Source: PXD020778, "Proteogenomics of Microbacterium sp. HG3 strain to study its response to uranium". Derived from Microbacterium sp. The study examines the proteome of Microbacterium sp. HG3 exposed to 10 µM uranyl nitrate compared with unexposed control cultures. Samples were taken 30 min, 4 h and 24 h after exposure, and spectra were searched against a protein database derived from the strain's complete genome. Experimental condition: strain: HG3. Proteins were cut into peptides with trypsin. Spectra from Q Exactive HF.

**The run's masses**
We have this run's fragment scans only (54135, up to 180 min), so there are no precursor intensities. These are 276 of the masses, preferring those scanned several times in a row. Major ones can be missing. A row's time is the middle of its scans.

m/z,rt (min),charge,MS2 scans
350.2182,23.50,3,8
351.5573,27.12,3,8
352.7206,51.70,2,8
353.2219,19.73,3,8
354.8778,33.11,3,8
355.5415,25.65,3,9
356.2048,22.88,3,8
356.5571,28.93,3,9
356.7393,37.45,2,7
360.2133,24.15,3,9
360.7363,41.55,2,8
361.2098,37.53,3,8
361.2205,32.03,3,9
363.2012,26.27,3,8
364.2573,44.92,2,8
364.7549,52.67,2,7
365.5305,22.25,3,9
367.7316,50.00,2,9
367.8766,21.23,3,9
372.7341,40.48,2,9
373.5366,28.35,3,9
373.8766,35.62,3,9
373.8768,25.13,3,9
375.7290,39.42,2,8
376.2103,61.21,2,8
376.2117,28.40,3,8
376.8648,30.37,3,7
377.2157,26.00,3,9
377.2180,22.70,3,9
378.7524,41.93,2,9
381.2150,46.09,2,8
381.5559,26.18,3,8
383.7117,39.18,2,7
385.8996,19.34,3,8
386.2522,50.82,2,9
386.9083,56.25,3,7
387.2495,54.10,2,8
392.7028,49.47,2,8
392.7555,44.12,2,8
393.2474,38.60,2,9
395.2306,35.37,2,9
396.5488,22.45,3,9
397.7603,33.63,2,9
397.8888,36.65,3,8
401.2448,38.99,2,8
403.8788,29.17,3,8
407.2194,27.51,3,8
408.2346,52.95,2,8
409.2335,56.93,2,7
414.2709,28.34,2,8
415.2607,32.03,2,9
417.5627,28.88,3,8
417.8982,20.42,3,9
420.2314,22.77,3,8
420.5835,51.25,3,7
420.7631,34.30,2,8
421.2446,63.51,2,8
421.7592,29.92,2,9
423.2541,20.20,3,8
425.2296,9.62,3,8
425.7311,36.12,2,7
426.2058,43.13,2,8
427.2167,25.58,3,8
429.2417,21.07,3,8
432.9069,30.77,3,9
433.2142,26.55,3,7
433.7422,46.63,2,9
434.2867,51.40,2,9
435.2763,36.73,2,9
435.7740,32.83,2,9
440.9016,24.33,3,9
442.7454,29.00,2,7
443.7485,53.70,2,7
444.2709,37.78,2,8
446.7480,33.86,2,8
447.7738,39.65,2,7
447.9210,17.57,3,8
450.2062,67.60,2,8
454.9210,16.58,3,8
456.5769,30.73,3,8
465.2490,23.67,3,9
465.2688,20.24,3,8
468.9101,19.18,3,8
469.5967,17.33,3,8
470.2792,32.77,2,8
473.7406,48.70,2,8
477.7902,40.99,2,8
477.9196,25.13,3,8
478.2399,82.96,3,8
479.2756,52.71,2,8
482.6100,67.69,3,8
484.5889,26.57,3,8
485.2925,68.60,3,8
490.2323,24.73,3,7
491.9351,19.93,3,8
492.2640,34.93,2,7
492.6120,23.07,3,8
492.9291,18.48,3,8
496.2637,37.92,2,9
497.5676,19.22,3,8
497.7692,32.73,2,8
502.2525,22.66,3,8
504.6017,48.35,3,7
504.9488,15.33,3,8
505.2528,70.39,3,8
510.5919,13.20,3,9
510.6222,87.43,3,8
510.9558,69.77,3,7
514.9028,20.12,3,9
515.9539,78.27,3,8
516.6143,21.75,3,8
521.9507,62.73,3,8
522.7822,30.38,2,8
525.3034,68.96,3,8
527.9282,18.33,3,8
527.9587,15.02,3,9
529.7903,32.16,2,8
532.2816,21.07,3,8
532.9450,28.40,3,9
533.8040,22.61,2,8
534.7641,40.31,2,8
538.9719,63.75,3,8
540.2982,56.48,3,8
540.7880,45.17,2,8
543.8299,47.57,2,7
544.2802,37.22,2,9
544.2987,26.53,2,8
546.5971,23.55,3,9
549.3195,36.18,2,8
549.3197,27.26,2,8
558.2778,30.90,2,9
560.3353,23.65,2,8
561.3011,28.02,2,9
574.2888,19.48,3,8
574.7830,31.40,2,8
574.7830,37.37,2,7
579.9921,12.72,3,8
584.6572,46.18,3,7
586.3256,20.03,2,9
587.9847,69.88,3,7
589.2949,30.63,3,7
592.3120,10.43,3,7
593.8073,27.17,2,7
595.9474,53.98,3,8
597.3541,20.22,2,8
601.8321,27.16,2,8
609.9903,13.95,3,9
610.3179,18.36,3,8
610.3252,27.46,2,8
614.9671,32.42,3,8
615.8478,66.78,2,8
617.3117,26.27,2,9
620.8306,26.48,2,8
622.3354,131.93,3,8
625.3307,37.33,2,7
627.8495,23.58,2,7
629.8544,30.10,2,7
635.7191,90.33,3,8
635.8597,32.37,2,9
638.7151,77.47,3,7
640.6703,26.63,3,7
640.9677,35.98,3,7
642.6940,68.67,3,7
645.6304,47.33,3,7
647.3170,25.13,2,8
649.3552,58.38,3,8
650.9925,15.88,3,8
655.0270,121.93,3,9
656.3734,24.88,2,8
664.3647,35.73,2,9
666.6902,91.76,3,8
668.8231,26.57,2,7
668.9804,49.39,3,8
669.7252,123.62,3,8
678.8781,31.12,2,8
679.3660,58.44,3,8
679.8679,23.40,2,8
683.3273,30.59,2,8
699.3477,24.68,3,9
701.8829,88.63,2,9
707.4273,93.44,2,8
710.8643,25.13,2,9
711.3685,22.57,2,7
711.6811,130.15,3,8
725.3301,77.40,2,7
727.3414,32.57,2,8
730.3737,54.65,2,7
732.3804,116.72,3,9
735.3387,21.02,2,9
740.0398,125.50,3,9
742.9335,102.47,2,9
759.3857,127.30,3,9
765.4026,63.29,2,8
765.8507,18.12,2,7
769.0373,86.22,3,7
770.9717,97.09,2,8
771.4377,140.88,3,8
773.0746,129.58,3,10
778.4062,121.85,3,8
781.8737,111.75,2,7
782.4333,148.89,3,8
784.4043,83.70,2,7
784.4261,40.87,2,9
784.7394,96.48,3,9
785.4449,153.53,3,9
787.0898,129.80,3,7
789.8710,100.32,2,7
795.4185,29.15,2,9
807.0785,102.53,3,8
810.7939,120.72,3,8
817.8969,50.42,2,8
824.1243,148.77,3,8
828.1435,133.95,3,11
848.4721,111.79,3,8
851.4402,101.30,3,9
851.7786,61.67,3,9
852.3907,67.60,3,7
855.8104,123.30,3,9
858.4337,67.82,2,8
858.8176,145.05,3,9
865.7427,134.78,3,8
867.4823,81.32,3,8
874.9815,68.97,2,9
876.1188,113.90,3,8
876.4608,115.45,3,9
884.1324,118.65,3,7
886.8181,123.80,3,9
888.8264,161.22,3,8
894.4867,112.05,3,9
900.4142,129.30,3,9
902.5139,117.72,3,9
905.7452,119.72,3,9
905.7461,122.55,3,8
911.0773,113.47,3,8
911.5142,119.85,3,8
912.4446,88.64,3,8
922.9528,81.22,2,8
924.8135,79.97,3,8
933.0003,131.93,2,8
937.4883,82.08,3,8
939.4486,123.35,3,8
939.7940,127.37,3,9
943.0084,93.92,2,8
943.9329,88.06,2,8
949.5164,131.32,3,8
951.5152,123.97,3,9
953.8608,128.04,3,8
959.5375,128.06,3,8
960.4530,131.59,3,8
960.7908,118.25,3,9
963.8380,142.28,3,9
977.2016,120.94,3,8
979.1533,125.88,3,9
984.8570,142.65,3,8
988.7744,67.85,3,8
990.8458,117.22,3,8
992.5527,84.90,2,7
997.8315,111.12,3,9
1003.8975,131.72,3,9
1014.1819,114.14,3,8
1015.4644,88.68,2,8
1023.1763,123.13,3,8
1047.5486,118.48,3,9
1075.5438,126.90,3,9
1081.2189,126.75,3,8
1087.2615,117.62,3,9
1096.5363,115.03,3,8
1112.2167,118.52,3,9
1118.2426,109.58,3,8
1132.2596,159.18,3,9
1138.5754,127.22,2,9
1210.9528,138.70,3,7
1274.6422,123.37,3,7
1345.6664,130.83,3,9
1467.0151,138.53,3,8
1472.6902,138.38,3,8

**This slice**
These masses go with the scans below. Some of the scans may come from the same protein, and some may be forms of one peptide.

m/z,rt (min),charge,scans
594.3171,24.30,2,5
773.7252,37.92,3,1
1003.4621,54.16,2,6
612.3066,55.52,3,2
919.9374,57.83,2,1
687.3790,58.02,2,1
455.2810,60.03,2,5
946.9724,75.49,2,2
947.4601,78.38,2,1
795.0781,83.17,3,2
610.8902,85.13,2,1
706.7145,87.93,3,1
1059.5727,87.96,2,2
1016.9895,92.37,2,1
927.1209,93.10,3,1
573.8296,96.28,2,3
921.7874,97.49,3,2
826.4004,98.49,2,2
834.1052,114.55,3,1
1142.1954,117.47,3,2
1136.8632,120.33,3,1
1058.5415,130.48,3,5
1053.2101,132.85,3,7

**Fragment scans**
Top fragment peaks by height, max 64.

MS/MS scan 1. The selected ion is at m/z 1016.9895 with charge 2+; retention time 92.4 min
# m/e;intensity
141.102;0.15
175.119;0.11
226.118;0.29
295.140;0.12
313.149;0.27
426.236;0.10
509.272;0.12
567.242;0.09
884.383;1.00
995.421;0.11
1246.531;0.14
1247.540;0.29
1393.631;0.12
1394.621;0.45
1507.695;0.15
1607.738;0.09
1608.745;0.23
Assignment: PAGSLTLFSFQPGYSDSMK (confidence 0.90)
From: ABC transporter family substrate-binding protein (F6W70_09620, A0AAD4A024, Microbacterium maritypicum)
Annotated peaks: {"884.38": "y8", "226.12": "b3", "313.15": "b4", "141.10": "a2", "1246.53": "y11", "509.27": "b6-H2O", "295.14": "b4-H2O", "1393.63": "y12", "995.42": "y9-NH3", "426.24": "b5", "1607.74": "y14", "567.24": "y5"}

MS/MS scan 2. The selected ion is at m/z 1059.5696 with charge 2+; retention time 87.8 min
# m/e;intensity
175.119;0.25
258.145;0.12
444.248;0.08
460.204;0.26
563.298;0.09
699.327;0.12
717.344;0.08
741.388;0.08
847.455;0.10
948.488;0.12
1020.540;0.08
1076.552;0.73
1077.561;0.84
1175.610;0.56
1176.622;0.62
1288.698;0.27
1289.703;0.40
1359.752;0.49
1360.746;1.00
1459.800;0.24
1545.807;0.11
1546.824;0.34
Assignment: ISDSGLSVAIVGATGQVGTVMR (confidence 0.90)
Annotated peaks: {"1077.56": "y11 M+1", "1076.55": "y11", "1176.62": "y12 M+1", "1175.61": "y12", "1359.75": "y14", "1289.70": "y13 M+1", "1288.70": "y13", "460.20": "b5", "175.12": "y1", "258.15": "internal SGL", "948.49": "y9", "847.46": "y8", "563.30": "y5", "741.39": "b8-H2O"}

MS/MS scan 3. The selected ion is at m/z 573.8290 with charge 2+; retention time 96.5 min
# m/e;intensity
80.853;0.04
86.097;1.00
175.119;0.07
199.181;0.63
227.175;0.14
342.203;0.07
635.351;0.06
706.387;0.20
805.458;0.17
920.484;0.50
Assignment: LIDVAAFLER (confidence 0.99)
Annotated peaks: {"86.10": "imm(L/I)", "199.18": "a2", "920.48": "y8", "706.39": "y6", "805.46": "y7", "227.18": "b2", "175.12": "y1", "342.20": "b3", "635.35": "y5"}

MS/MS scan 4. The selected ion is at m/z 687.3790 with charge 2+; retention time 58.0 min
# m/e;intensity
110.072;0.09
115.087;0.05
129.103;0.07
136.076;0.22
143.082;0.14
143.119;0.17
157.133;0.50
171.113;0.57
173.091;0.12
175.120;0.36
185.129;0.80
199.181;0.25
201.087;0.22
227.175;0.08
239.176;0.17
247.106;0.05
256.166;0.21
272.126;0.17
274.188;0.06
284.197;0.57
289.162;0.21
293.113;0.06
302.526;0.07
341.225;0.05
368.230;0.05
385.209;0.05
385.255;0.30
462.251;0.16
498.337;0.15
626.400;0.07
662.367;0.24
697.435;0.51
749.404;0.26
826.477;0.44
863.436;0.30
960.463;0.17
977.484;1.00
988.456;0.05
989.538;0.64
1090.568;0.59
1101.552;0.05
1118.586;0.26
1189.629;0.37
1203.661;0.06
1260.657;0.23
Assignment: IAAEYEAQLPLR (confidence 0.90)
From: ROK family transcriptional regulator (PWF71_14945, A0AAJ5VAB5, Microbacterium maritypicum)
Annotated peaks: {"185.13": "b2", "989.54": "y8", "697.44": "y6", "157.13": "a2", "826.48": "y7", "1189.63": "y10", "175.12": "y1", "385.26": "y3", "1118.59": "y9", "1260.66": "y11", "136.08": "imm(Y)", "201.09": "internal AE", "256.17": "b3", "272.13": "internal AAE", "498.34": "y4", "143.08": "internal AA", "173.09": "internal AE-CO", "626.40": "y5", "293.11": "internal EY", "368.23": "y3-NH3", "385.21": "b4", "115.09": "internal AA-CO", "1101.55": "y9-NH3"}
Another precursor seems to contribute: VAIINNSSLGMVR (2+), giving b2 171.11, y2 274.19, b3 284.20, y4 462.25, y6 662.37, y7 749.40, y8 863.44, y9 977.48, y10 1090.57, y11 1203.66

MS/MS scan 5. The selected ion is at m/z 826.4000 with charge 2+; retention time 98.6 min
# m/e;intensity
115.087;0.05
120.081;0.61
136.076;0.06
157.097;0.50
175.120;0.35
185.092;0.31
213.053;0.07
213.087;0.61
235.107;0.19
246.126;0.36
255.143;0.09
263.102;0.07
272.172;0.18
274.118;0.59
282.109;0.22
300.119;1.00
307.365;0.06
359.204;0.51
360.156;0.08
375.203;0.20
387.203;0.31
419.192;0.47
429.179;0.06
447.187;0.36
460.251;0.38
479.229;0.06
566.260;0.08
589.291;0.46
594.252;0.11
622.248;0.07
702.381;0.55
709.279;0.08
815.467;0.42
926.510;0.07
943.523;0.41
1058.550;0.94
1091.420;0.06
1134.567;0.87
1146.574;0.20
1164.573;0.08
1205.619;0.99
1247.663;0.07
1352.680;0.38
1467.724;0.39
Assignment: SPDFFDQLIETSPR (confidence 0.99)
Annotated peaks: {"300.12": "b3", "1205.62": "y10", "1058.55": "y9", "120.08": "imm(F)", "213.09": "internal PD", "702.38": "y6", "359.20": "y3", "157.10": "a2", "419.19": "a4", "589.29": "y5", "815.47": "y7", "943.52": "y8", "1467.72": "y12", "1352.68": "y11", "460.25": "y4", "447.19": "b4", "175.12": "y1", "185.09": "b2", "282.11": "b3-H2O", "235.11": "internal DF-CO", "272.17": "y2", "594.25": "b5", "255.14": "y2-NH3", "360.16": "internal PDF", "566.26": "a5", "709.28": "b6", "926.51": "y8-NH3", "263.10": "internal DF", "622.25": "internal PDFFD", "429.18": "b4-H2O"}

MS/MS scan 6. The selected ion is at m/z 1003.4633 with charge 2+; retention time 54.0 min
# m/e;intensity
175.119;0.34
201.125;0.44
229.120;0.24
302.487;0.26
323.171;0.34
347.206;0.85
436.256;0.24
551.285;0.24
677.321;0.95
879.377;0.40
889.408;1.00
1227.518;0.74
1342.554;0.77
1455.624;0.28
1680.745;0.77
Assignment: EVPPQLN(+0.98)SFNSDGSADTAR (confidence 0.98)
From: ABC transporter family substrate-binding protein (F6W70_09620, A0AAD4A024, Microbacterium maritypicum)
Annotated peaks: {"889.41": "y17++", "677.32": "y7", "347.21": "y3", "1680.75": "y16", "1342.55": "y13", "1227.52": "y12", "201.13": "a2", "879.38": "y9", "175.12": "y1", "323.17": "internal PPQ", "1455.62": "y14", "229.12": "b2", "551.29": "b5", "436.26": "internal PPQL"}

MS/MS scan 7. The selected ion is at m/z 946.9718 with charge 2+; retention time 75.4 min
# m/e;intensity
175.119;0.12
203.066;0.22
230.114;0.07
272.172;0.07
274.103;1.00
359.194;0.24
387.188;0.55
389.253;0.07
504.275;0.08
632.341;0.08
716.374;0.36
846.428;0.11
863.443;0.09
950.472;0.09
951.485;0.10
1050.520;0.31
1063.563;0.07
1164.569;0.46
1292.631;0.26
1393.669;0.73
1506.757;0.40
Assignment: SDAIITQNGFDVQDTLR (confidence 0.99)
From: PadR family transcriptional regulator (F6W70_03185, A0AAD3X3B5, Microbacterium maritypicum)
Annotated peaks: {"274.10": "b3", "1393.67": "y12", "387.19": "b4", "1164.57": "y10", "1506.76": "y13", "1050.52": "y9", "1292.63": "y11", "359.19": "a4", "203.07": "b2", "175.12": "y1", "846.43": "y7", "632.34": "y5", "504.28": "y4", "389.25": "y3", "230.11": "internal TQ"}

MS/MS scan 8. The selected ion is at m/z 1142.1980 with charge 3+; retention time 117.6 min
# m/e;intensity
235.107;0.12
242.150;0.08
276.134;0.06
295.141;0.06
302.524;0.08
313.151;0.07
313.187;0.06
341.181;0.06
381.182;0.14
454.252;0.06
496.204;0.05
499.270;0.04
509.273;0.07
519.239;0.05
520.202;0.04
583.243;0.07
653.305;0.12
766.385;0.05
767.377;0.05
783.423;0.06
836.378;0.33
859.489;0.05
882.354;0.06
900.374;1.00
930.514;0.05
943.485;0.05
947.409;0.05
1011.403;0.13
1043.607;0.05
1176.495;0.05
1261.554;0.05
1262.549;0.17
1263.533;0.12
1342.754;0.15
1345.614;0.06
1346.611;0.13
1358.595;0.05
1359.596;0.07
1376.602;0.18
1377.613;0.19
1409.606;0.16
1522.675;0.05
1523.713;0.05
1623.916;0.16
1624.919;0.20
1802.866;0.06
Assignment: QIAWNGLGYEEDPAGSLTLFSFQPGYSDSM(+15.99)K (confidence 0.90)
From: ABC transporter family substrate-binding protein (F6W70_09620, A0AAD4A024, Microbacterium maritypicum)
Annotated peaks: {"900.37": "y8", "836.38": "y8-CH4SO", "1377.61": "b12 M+1", "1376.60": "b12", "1262.55": "y11", "1409.61": "y12", "381.18": "y3", "1011.40": "y9-NH3", "653.31": "b6-NH3", "235.11": "internal FS", "242.15": "b2", "583.24": "y5", "313.15": "internal PAGS", "1359.60": "b12-NH3", "882.35": "y8-H2O", "783.42": "b7", "1345.61": "y12-CH4SO", "313.19": "b3", "276.13": "internal FQ", "1358.60": "b12-H2O", "1522.68": "y13", "519.24": "y5-CH4SO", "766.39": "b7-NH3", "496.20": "y4", "499.27": "b4", "520.20": "internal PGYSD"}

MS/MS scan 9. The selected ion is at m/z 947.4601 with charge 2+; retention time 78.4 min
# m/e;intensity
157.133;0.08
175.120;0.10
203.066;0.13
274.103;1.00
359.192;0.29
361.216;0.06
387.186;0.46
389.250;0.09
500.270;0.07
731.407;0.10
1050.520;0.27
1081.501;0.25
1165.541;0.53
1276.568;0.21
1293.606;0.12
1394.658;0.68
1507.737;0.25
Compared with scan 7, this peptide measures about 0.98 Da heavier. Shared peaks include that scan's b2, b3, b4, y1, y3 and y9. Moved by the same mass: scan 7's y10 to 1165.54, y11 to 1293.61, y12 to 1394.66, y13 to 1507.74.
Assignment: SDAIITQN(+0.98)GFDVQDTLR (confidence 0.99)
From: PadR family transcriptional regulator (F6W70_03185, A0AAD3X3B5, Microbacterium maritypicum)
Annotated peaks: {"274.10": "b3", "1394.66": "y12", "1165.54": "y10", "387.19": "b4", "359.19": "a4", "1050.52": "y9", "1507.74": "y13", "1276.57": "y11-NH3", "203.07": "b2", "1293.61": "y11", "731.41": "y6", "175.12": "y1", "389.25": "y3", "500.27": "b5"}

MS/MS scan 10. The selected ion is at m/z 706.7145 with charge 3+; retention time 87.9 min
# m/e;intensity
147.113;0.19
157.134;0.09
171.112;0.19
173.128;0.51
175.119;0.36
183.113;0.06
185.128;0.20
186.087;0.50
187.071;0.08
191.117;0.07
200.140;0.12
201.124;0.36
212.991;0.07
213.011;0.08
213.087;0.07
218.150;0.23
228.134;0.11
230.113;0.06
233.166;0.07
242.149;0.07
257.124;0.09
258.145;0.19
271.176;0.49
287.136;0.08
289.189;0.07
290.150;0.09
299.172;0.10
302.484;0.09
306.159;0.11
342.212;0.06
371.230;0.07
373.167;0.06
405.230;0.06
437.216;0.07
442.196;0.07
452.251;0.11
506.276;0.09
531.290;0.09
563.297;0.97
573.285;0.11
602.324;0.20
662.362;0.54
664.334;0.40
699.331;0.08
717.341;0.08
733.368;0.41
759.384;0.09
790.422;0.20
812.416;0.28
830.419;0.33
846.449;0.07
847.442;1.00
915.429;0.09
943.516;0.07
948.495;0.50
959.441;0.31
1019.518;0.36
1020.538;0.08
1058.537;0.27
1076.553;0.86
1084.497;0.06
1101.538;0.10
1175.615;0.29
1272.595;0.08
Same neutral mass as scan 2, at another charge and at about the same time. The peaks in common include that scan's y1, y5, y8, y9, y11 and y12.
Assignment: ISDSGLSVAIVGATGQVGTVMR (confidence 0.99)
Annotated peaks: {"847.44": "y8", "563.30": "y5", "1076.55": "y11", "662.36": "y6", "173.13": "a2", "186.09": "internal GQ", "948.50": "y9", "175.12": "y1", "201.12": "b2", "1019.52": "y10", "830.42": "b9", "1175.62": "y12", "812.42": "b9-H2O", "1058.54": "y11-H2O", "185.13": "internal AI", "790.42": "y7", "258.15": "internal SGL", "171.11": "internal GL", "200.14": "internal QV-CO", "306.16": "y2", "573.29": "b6", "228.13": "internal QV", "157.13": "internal AI-CO", "506.28": "y4", "759.38": "b8", "287.14": "internal TGQ", "943.52": "b10", "442.20": "b5-H2O", "371.23": "internal LSVA", "405.23": "y3", "183.11": "b2-H2O", "230.11": "internal GAT"}

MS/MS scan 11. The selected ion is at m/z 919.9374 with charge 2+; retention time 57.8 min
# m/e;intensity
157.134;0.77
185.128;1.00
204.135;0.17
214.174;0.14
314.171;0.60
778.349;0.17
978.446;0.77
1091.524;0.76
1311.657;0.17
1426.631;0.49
Assignment: ALEVDGYIAESGTEAEGK (confidence 0.90)
From: PadR family transcriptional regulator (F6W70_03185, A0AAD3X3B5, Microbacterium maritypicum)
Annotated peaks: {"185.13": "b2", "978.45": "y10", "157.13": "a2", "1091.52": "y11", "314.17": "b3", "1426.63": "y14", "778.35": "y8", "204.14": "y2"}

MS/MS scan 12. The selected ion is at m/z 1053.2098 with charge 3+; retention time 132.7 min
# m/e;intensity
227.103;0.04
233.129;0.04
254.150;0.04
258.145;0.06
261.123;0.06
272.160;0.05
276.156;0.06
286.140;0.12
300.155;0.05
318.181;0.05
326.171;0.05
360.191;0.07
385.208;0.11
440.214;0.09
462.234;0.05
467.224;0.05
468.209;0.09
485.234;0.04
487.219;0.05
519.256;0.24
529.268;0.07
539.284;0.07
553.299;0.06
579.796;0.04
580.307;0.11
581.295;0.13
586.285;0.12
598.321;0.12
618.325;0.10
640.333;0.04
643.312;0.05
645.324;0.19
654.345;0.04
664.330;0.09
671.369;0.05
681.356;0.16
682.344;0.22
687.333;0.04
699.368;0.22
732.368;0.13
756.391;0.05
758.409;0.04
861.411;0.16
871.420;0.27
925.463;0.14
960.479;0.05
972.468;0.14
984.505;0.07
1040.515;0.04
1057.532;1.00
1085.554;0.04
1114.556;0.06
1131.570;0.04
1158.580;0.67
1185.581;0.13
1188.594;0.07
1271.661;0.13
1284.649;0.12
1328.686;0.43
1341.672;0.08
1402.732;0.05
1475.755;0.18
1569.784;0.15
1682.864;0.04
Assignment: EGLANLTPEPYVGLDLFGITPVENVGWEK (confidence 0.99)
From: ABC transporter family substrate-binding protein (F6W70_09620, A0AAD4A024, Microbacterium maritypicum)
Annotated peaks: {"1057.53": "y9", "1158.58": "y10", "1328.69": "y12", "519.26": "y4", "682.34": "b7-NH3", "699.37": "b7", "645.32": "internal PYVGLD", "1475.76": "y13", "681.36": "b7-H2O", "861.41": "y7", "1569.78": "b15", "925.46": "b9", "581.30": "b6-NH3", "1185.58": "b11", "732.37": "y6", "1271.66": "y11", "598.32": "b6", "286.14": "internal GLD", "586.29": "internal PEPYV", "1284.65": "b12", "580.31": "b6-H2O", "385.21": "internal VGLD", "618.33": "y5", "468.21": "b5-NH3", "440.21": "internal PVEN", "1341.67": "b13", "529.27": "y9++", "360.19": "internal PYV", "539.28": "internal PVENV", "276.16": "y2", "261.12": "internal PY", "258.15": "y2-H2O", "300.16": "b3", "960.48": "y8", "326.17": "internal PVE", "643.31": "internal PEPYVG", "487.22": "internal PEPY", "318.18": "internal LFG", "467.22": "b5-H2O", "272.16": "a3", "462.23": "y3", "671.37": "a7", "233.13": "internal PY-CO", "1040.52": "y9-NH3", "227.10": "internal PE", "485.23": "b5", "579.80": "y10++", "1682.86": "b16"}

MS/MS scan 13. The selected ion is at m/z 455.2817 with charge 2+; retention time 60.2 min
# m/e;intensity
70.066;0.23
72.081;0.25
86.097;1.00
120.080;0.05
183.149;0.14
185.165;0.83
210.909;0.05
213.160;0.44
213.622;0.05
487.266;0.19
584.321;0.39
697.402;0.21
Assignment: LVLPPGWK (confidence 0.90)
Annotated peaks: {"86.10": "imm(L/I)", "185.17": "a2", "213.16": "b2", "584.32": "y5", "72.08": "imm(V)", "70.07": "imm(P)", "697.40": "y6", "487.27": "y4"}

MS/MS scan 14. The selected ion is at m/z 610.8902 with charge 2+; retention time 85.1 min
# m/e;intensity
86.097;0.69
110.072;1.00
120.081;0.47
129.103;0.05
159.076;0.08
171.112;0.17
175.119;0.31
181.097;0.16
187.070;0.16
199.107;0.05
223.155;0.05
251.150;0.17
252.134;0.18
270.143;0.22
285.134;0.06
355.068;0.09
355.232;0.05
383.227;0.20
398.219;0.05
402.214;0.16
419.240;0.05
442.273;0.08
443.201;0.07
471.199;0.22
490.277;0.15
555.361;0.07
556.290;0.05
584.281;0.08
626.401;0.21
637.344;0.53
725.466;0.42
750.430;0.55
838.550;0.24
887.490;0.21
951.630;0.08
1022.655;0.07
Assignment: PTALLVALAVPR (confidence 0.99)
From: Thiamine-monophosphate kinase (thiL, A0AAJ5SFX4, Microbacterium maritypicum)
Annotated peaks: {"86.10": "imm(L/I)", "725.47": "y7", "175.12": "y1", "838.55": "y8", "270.14": "b3", "626.40": "y6", "383.23": "b4", "252.13": "b3-H2O", "171.11": "a2", "181.10": "b2-H2O", "951.63": "y9", "442.27": "y4", "555.36": "y5", "1022.66": "y10", "355.23": "a4", "199.11": "b2"}

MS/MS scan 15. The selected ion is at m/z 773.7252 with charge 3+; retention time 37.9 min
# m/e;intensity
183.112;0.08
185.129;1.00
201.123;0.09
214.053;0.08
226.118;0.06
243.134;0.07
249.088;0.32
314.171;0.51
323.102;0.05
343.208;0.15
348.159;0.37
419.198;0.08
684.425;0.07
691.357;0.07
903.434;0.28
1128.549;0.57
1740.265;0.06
Compared with scan 11, the neutral mass is about 480.29 Da heavier. Recurring here: that scan's b2 and b3. Shifted by that mass: scan 11's y2 to 684.43 (y6 here).
Assignment: ALEVDGYIAESGTEAEGKRPAR (confidence 0.60)
From: PadR family transcriptional regulator (F6W70_03185, A0AAD3X3B5, Microbacterium maritypicum), if the peptide is right
Annotated peaks: {"185.13": "b2", "314.17": "b3", "343.21": "y3", "243.13": "internal LE", "684.43": "y6"}

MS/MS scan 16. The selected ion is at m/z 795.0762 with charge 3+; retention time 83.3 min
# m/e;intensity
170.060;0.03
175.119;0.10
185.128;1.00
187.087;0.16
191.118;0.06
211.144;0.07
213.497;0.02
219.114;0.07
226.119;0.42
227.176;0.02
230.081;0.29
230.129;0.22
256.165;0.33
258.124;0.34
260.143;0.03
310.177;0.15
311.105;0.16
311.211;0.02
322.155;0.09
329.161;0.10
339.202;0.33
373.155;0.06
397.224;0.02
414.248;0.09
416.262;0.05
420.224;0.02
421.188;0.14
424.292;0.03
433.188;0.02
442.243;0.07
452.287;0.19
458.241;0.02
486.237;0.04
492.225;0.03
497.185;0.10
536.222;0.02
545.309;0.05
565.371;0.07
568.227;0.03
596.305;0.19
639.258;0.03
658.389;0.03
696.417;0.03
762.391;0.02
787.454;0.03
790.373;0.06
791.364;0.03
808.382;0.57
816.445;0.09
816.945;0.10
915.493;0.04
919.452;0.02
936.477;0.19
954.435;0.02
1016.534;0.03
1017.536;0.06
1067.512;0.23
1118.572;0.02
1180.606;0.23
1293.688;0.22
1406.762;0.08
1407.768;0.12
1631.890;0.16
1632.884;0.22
Assignment: IAAWYM(+15.99)PQIILMKPDGTQYK (confidence 0.99)
From: ABC transporter family substrate-binding protein (F6W70_09620, A0AAD4A024, Microbacterium maritypicum)
Annotated peaks: {"185.13": "b2", "808.38": "y7", "226.12": "internal PQ", "258.12": "internal AW", "339.20": "internal PQI", "256.17": "b3", "1067.51": "y9", "1180.61": "y10", "1632.88": "y14 M+1", "1293.69": "y11", "230.13": "internal AW-CO", "452.29": "internal PQII", "596.31": "y5", "936.48": "y8", "311.11": "internal YM(+15.99)", "1631.89": "y14", "310.18": "y2", "421.19": "internal AWY", "1407.77": "y12 M+1", "329.16": "internal AAW", "816.95": "y14++ M+1", "497.19": "internal WYM(+15.99)", "816.45": "y14++", "414.25": "a4", "1406.76": "y12", "565.37": "internal PQIIL", "442.24": "b4", "373.16": "internal M(+15.99)PQ", "790.37": "y7-H2O", "486.24": "internal M(+15.99)PQI", "492.23": "internal AAWY", "791.36": "y7-NH3", "260.14": "internal MK", "227.18": "internal II", "420.22": "y3-H2O", "919.45": "y8-NH3"}

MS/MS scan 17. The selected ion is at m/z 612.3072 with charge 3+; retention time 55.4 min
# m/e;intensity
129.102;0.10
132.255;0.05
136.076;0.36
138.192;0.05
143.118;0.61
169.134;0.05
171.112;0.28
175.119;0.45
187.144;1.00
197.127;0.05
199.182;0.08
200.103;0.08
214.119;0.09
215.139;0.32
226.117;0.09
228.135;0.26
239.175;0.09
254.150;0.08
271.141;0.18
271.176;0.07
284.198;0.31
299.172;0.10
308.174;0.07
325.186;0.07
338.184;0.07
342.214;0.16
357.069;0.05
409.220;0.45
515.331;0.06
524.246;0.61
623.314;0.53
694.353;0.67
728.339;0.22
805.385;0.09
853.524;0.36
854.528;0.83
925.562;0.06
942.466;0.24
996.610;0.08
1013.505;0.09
Assignment: TLLGHGFTDAQAVDAYR (confidence 0.99)
Annotated peaks: {"187.14": "a2", "694.35": "y6", "524.25": "y4", "143.12": "internal LG-CO", "623.31": "y5", "409.22": "y3", "175.12": "y1", "136.08": "imm(Y)", "215.14": "b2", "284.20": "internal LLG", "171.11": "internal LG", "942.47": "b9", "271.14": "internal AQA", "1013.51": "b10", "805.39": "y7-NH3", "200.10": "internal AQ", "308.17": "internal LGH", "338.18": "y2", "197.13": "b2-H2O"}
Another precursor seems to contribute: AGVAAPQIGVALR (2+), giving b3 228.14, b4 299.17, y5 515.33, y8 853.52

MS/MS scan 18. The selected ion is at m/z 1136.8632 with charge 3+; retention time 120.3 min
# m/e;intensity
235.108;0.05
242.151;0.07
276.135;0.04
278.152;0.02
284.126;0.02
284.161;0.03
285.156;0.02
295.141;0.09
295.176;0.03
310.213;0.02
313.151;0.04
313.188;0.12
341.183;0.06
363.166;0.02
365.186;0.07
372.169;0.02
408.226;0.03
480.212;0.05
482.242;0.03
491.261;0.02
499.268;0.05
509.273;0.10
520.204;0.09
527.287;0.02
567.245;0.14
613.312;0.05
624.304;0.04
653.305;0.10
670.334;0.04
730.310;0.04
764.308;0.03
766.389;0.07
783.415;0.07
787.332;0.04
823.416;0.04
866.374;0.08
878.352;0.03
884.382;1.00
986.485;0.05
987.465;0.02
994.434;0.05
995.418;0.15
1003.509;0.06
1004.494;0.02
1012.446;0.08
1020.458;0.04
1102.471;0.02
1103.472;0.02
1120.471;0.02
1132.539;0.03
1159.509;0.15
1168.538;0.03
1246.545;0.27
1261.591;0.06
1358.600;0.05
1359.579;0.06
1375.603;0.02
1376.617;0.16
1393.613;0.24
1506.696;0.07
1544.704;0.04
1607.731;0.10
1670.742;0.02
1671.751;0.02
Compared with scan 8, this peptide measures about 16.00 Da lighter. The peaks in common include that scan's b2, b3, b4, b7 and b12. Moved by the same mass: scan 8's y3 to 365.19, y4 to 480.21, y5 to 567.25, y8 to 884.38, y11 to 1246.55.
Assignment: QIAWNGLGYEEDPAGSLTLFSFQPGYSDSMK (confidence 0.99)
From: ABC transporter family substrate-binding protein (F6W70_09620, A0AAD4A024, Microbacterium maritypicum)
Annotated peaks: {"884.38": "y8", "1246.55": "y11", "1393.61": "y12", "1376.62": "b12", "995.42": "y9-NH3", "1159.51": "y10", "567.25": "y5", "313.19": "b3", "653.31": "b6-NH3", "1607.73": "y14", "520.20": "internal PGYSD", "1012.45": "y9", "866.37": "y8-H2O", "242.15": "b2", "1506.70": "y13", "783.42": "b7", "365.19": "y3", "766.39": "b7-NH3", "1261.59": "b11", "1359.58": "b12-NH3", "1003.51": "b9", "613.31": "b5", "235.11": "internal FS", "1358.60": "b12-H2O", "994.43": "y9-H2O", "986.49": "b9-NH3", "499.27": "b4", "480.21": "y4", "276.14": "internal FQ", "823.42": "b8-NH3", "313.15": "internal PAGS", "670.33": "b6", "787.33": "y7", "1544.70": "b14", "730.31": "y6", "482.24": "b4-NH3", "1132.54": "b10", "295.18": "b3-H2O", "527.29": "internal PAGSLT", "1671.75": "b16-H2O M+1", "278.15": "y2", "284.13": "y5++", "363.17": "internal SFQ", "285.16": "internal NGL", "1670.74": "b16-H2O", "1375.60": "y12-H2O", "372.17": "internal AWN"}

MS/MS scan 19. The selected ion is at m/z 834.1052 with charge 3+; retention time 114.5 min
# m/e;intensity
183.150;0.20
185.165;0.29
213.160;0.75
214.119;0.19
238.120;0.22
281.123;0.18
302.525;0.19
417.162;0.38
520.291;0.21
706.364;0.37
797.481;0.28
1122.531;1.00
Assignment: VLTEIVAAVNPSALPLATHWPADD (confidence 0.60)
Annotated peaks: {"1122.53": "y10", "213.16": "b2", "417.16": "y4", "706.36": "internal PLATHW", "185.17": "a2", "797.48": "b8", "520.29": "internal PLATH", "214.12": "internal VN"}

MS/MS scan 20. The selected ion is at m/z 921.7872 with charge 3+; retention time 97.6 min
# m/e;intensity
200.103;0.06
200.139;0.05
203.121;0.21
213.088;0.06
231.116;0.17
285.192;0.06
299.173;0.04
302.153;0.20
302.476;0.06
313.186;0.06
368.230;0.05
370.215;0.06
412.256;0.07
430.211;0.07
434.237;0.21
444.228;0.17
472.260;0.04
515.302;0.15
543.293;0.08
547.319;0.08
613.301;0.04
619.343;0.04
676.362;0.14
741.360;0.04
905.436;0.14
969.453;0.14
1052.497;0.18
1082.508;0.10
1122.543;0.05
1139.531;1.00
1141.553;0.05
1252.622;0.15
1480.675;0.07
Assignment: MVAAGLPDFGPVQNNISFNDEIGTTR (confidence 0.90)
Annotated peaks: {"1139.53": "y10", "203.12": "a2", "434.24": "y4", "302.15": "b3", "1052.50": "y9", "231.12": "b2", "1252.62": "y11", "515.30": "a6", "676.36": "y6", "905.44": "y8", "547.32": "y5", "543.29": "b6", "430.21": "b5", "200.10": "internal AAG", "313.19": "internal AAGL", "213.09": "internal PD", "299.17": "internal VAAG", "613.30": "internal PDFGPV"}

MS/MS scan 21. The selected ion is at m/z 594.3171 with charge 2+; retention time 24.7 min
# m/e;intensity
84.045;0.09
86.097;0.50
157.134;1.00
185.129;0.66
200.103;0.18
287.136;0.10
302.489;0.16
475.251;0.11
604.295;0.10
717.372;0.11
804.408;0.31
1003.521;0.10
Assignment: ALAQSLQ(+0.98)AQEK (confidence 0.95)
From: ABC transporter family substrate-binding protein (F6W70_09620, A0AAD4A024, Microbacterium maritypicum)
Annotated peaks: {"157.13": "a2", "185.13": "b2", "86.10": "imm(L/I)", "804.41": "y7", "200.10": "internal AQ", "475.25": "y4", "717.37": "y6", "604.30": "y5", "287.14": "internal AQS", "1003.52": "y9", "84.05": "imm(E-H2O)"}

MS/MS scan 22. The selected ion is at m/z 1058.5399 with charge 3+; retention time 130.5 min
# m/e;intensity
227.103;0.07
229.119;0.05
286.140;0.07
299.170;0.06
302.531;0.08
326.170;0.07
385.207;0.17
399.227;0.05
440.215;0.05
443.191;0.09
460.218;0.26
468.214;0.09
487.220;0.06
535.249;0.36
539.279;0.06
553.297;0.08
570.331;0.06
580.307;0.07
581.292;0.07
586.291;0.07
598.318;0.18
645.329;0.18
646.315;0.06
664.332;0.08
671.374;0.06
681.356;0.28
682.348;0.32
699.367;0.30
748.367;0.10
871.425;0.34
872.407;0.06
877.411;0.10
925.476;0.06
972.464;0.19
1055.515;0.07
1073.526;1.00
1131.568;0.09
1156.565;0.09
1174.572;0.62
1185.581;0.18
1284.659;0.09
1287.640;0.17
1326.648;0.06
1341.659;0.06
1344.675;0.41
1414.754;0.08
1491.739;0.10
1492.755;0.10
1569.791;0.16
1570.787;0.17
Relative to scan 12, the neutral mass is about 15.99 Da heavier. Recurring here: that scan's b6, b7, b9, b11, b12, b13 and b15. Shifted by that mass: that scan's y4 to 535.25, y6 to 748.37, y7 to 877.41, y9 to 1073.53, y10 to 1174.57.
Assignment: EGLANLTPEPYVGLDLFGITPVENVGW(+15.99)EK (confidence 0.70)
From: ABC transporter family substrate-binding protein (F6W70_09620, A0AAD4A024, Microbacterium maritypicum), if the peptide is right
Annotated peaks: {"1073.53": "y9", "1174.57": "y10", "1344.68": "y12", "535.25": "y4", "682.35": "b7-NH3", "699.37": "b7", "681.36": "b7-H2O", "460.22": "y3-H2O", "598.32": "b6", "1185.58": "b11", "1570.79": "b15 M+1", "1287.64": "y11", "385.21": "internal VGLD", "1569.79": "b15", "877.41": "y7", "1491.74": "y13", "748.37": "y6", "468.21": "b5-NH3", "1156.57": "y10-H2O", "1284.66": "b12", "664.33": "y12-NH3++", "227.10": "internal PE", "326.17": "internal PVE", "580.31": "b6-H2O", "586.29": "internal PEPYV", "1055.52": "y9-H2O", "581.29": "b6-NH3", "286.14": "internal GLD", "539.28": "internal PVENV", "1326.65": "y12-H2O", "1341.66": "b13", "925.48": "b9", "299.17": "internal LAN", "487.22": "internal PEPY", "671.37": "a7", "229.12": "internal LD", "399.23": "internal GLDL", "440.22": "internal PVEN"}

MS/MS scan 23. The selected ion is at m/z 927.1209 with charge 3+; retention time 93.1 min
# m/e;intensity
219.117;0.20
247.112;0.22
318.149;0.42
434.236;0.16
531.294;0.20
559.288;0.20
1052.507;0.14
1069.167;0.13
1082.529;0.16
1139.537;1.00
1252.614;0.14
Against scan 20, the neutral mass is about 16.00 Da heavier. The peaks in common include scan 20's y4, y9, y10 and y11. Moved by the same mass: that scan's b2 to 247.11, b3 to 318.15, b6 to 559.29.
Assignment: M(+15.99)VAAGLPDFGPVQNNISFNDEIGTTR (confidence 0.90)
Annotated peaks: {"1139.54": "y10", "318.15": "b3", "247.11": "b2", "531.29": "a6", "219.12": "a2", "559.29": "b6", "434.24": "y4", "1052.51": "y9", "1252.61": "y11"}

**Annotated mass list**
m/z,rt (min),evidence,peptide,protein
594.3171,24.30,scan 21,ALAQSLQ(+0.98)AQEK,ABC transporter family substrate-binding protein (A0AAD4A024)
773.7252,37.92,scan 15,ALEVDGYIAESGTEAEGKRPAR (uncertain),"PadR family transcriptional regulator (A0AAD3X3B5), if the peptide is right"
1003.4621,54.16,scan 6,EVPPQLN(+0.98)SFNSDGSADTAR,ABC transporter family substrate-binding protein (A0AAD4A024)
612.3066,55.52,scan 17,TLLGHGFTDAQAVDAYR,-
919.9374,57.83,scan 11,ALEVDGYIAESGTEAEGK,PadR family transcriptional regulator (A0AAD3X3B5)
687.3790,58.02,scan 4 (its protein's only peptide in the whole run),IAAEYEAQLPLR,ROK family transcriptional regulator (A0AAJ5VAB5) (rests on one peptide)
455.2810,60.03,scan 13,LVLPPGWK,-
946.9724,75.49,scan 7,SDAIITQNGFDVQDTLR,PadR family transcriptional regulator (A0AAD3X3B5)
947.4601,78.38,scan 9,SDAIITQN(+0.98)GFDVQDTLR,PadR family transcriptional regulator (A0AAD3X3B5)
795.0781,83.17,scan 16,IAAWYM(+15.99)PQIILMKPDGTQYK,ABC transporter family substrate-binding protein (A0AAD4A024)
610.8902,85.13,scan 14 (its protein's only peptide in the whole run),PTALLVALAVPR,thiL (rests on one peptide)
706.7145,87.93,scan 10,ISDSGLSVAIVGATGQVGTVMR,-
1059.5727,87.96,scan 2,ISDSGLSVAIVGATGQVGTVMR,-
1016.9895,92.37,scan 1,PAGSLTLFSFQPGYSDSMK,ABC transporter family substrate-binding protein (A0AAD4A024)
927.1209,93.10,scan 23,M(+15.99)VAAGLPDFGPVQNNISFNDEIGTTR,-
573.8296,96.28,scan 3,LIDVAAFLER,-
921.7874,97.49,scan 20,MVAAGLPDFGPVQNNISFNDEIGTTR,-
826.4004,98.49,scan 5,SPDFFDQLIETSPR,-
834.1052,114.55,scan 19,VLTEIVAAVNPSALPLATHWPADD (uncertain),-
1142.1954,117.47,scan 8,QIAWNGLGYEEDPAGSLTLFSFQPGYSDSM(+15.99)K,ABC transporter family substrate-binding protein (A0AAD4A024)
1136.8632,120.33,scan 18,QIAWNGLGYEEDPAGSLTLFSFQPGYSDSMK,ABC transporter family substrate-binding protein (A0AAD4A024)
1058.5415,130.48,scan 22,EGLANLTPEPYVGLDLFGITPVENVGW(+15.99)EK (uncertain),"ABC transporter family substrate-binding protein (A0AAD4A024), if the peptide is right"
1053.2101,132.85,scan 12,EGLANLTPEPYVGLDLFGITPVENVGWEK,ABC transporter family substrate-binding protein (A0AAD4A024)

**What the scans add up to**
- Scans 1, 6, 8, 12, 16, 18 and 21: 6 peptides of ABC transporter family substrate-binding protein (F6W70_09620, A0AAD4A024, Microbacterium maritypicum). These scans cover residues 67-105, 340-370, 420-430 and 541-569 of its 569 residues. Scan 22 may belong here too.
- Scans 7, 9 and 11: 2 peptides of PadR family transcriptional regulator (F6W70_03185, A0AAD3X3B5, Microbacterium maritypicum). These scans cover residues 49-66 and 128-144 of its 201 residues. Scan 15 may belong here too.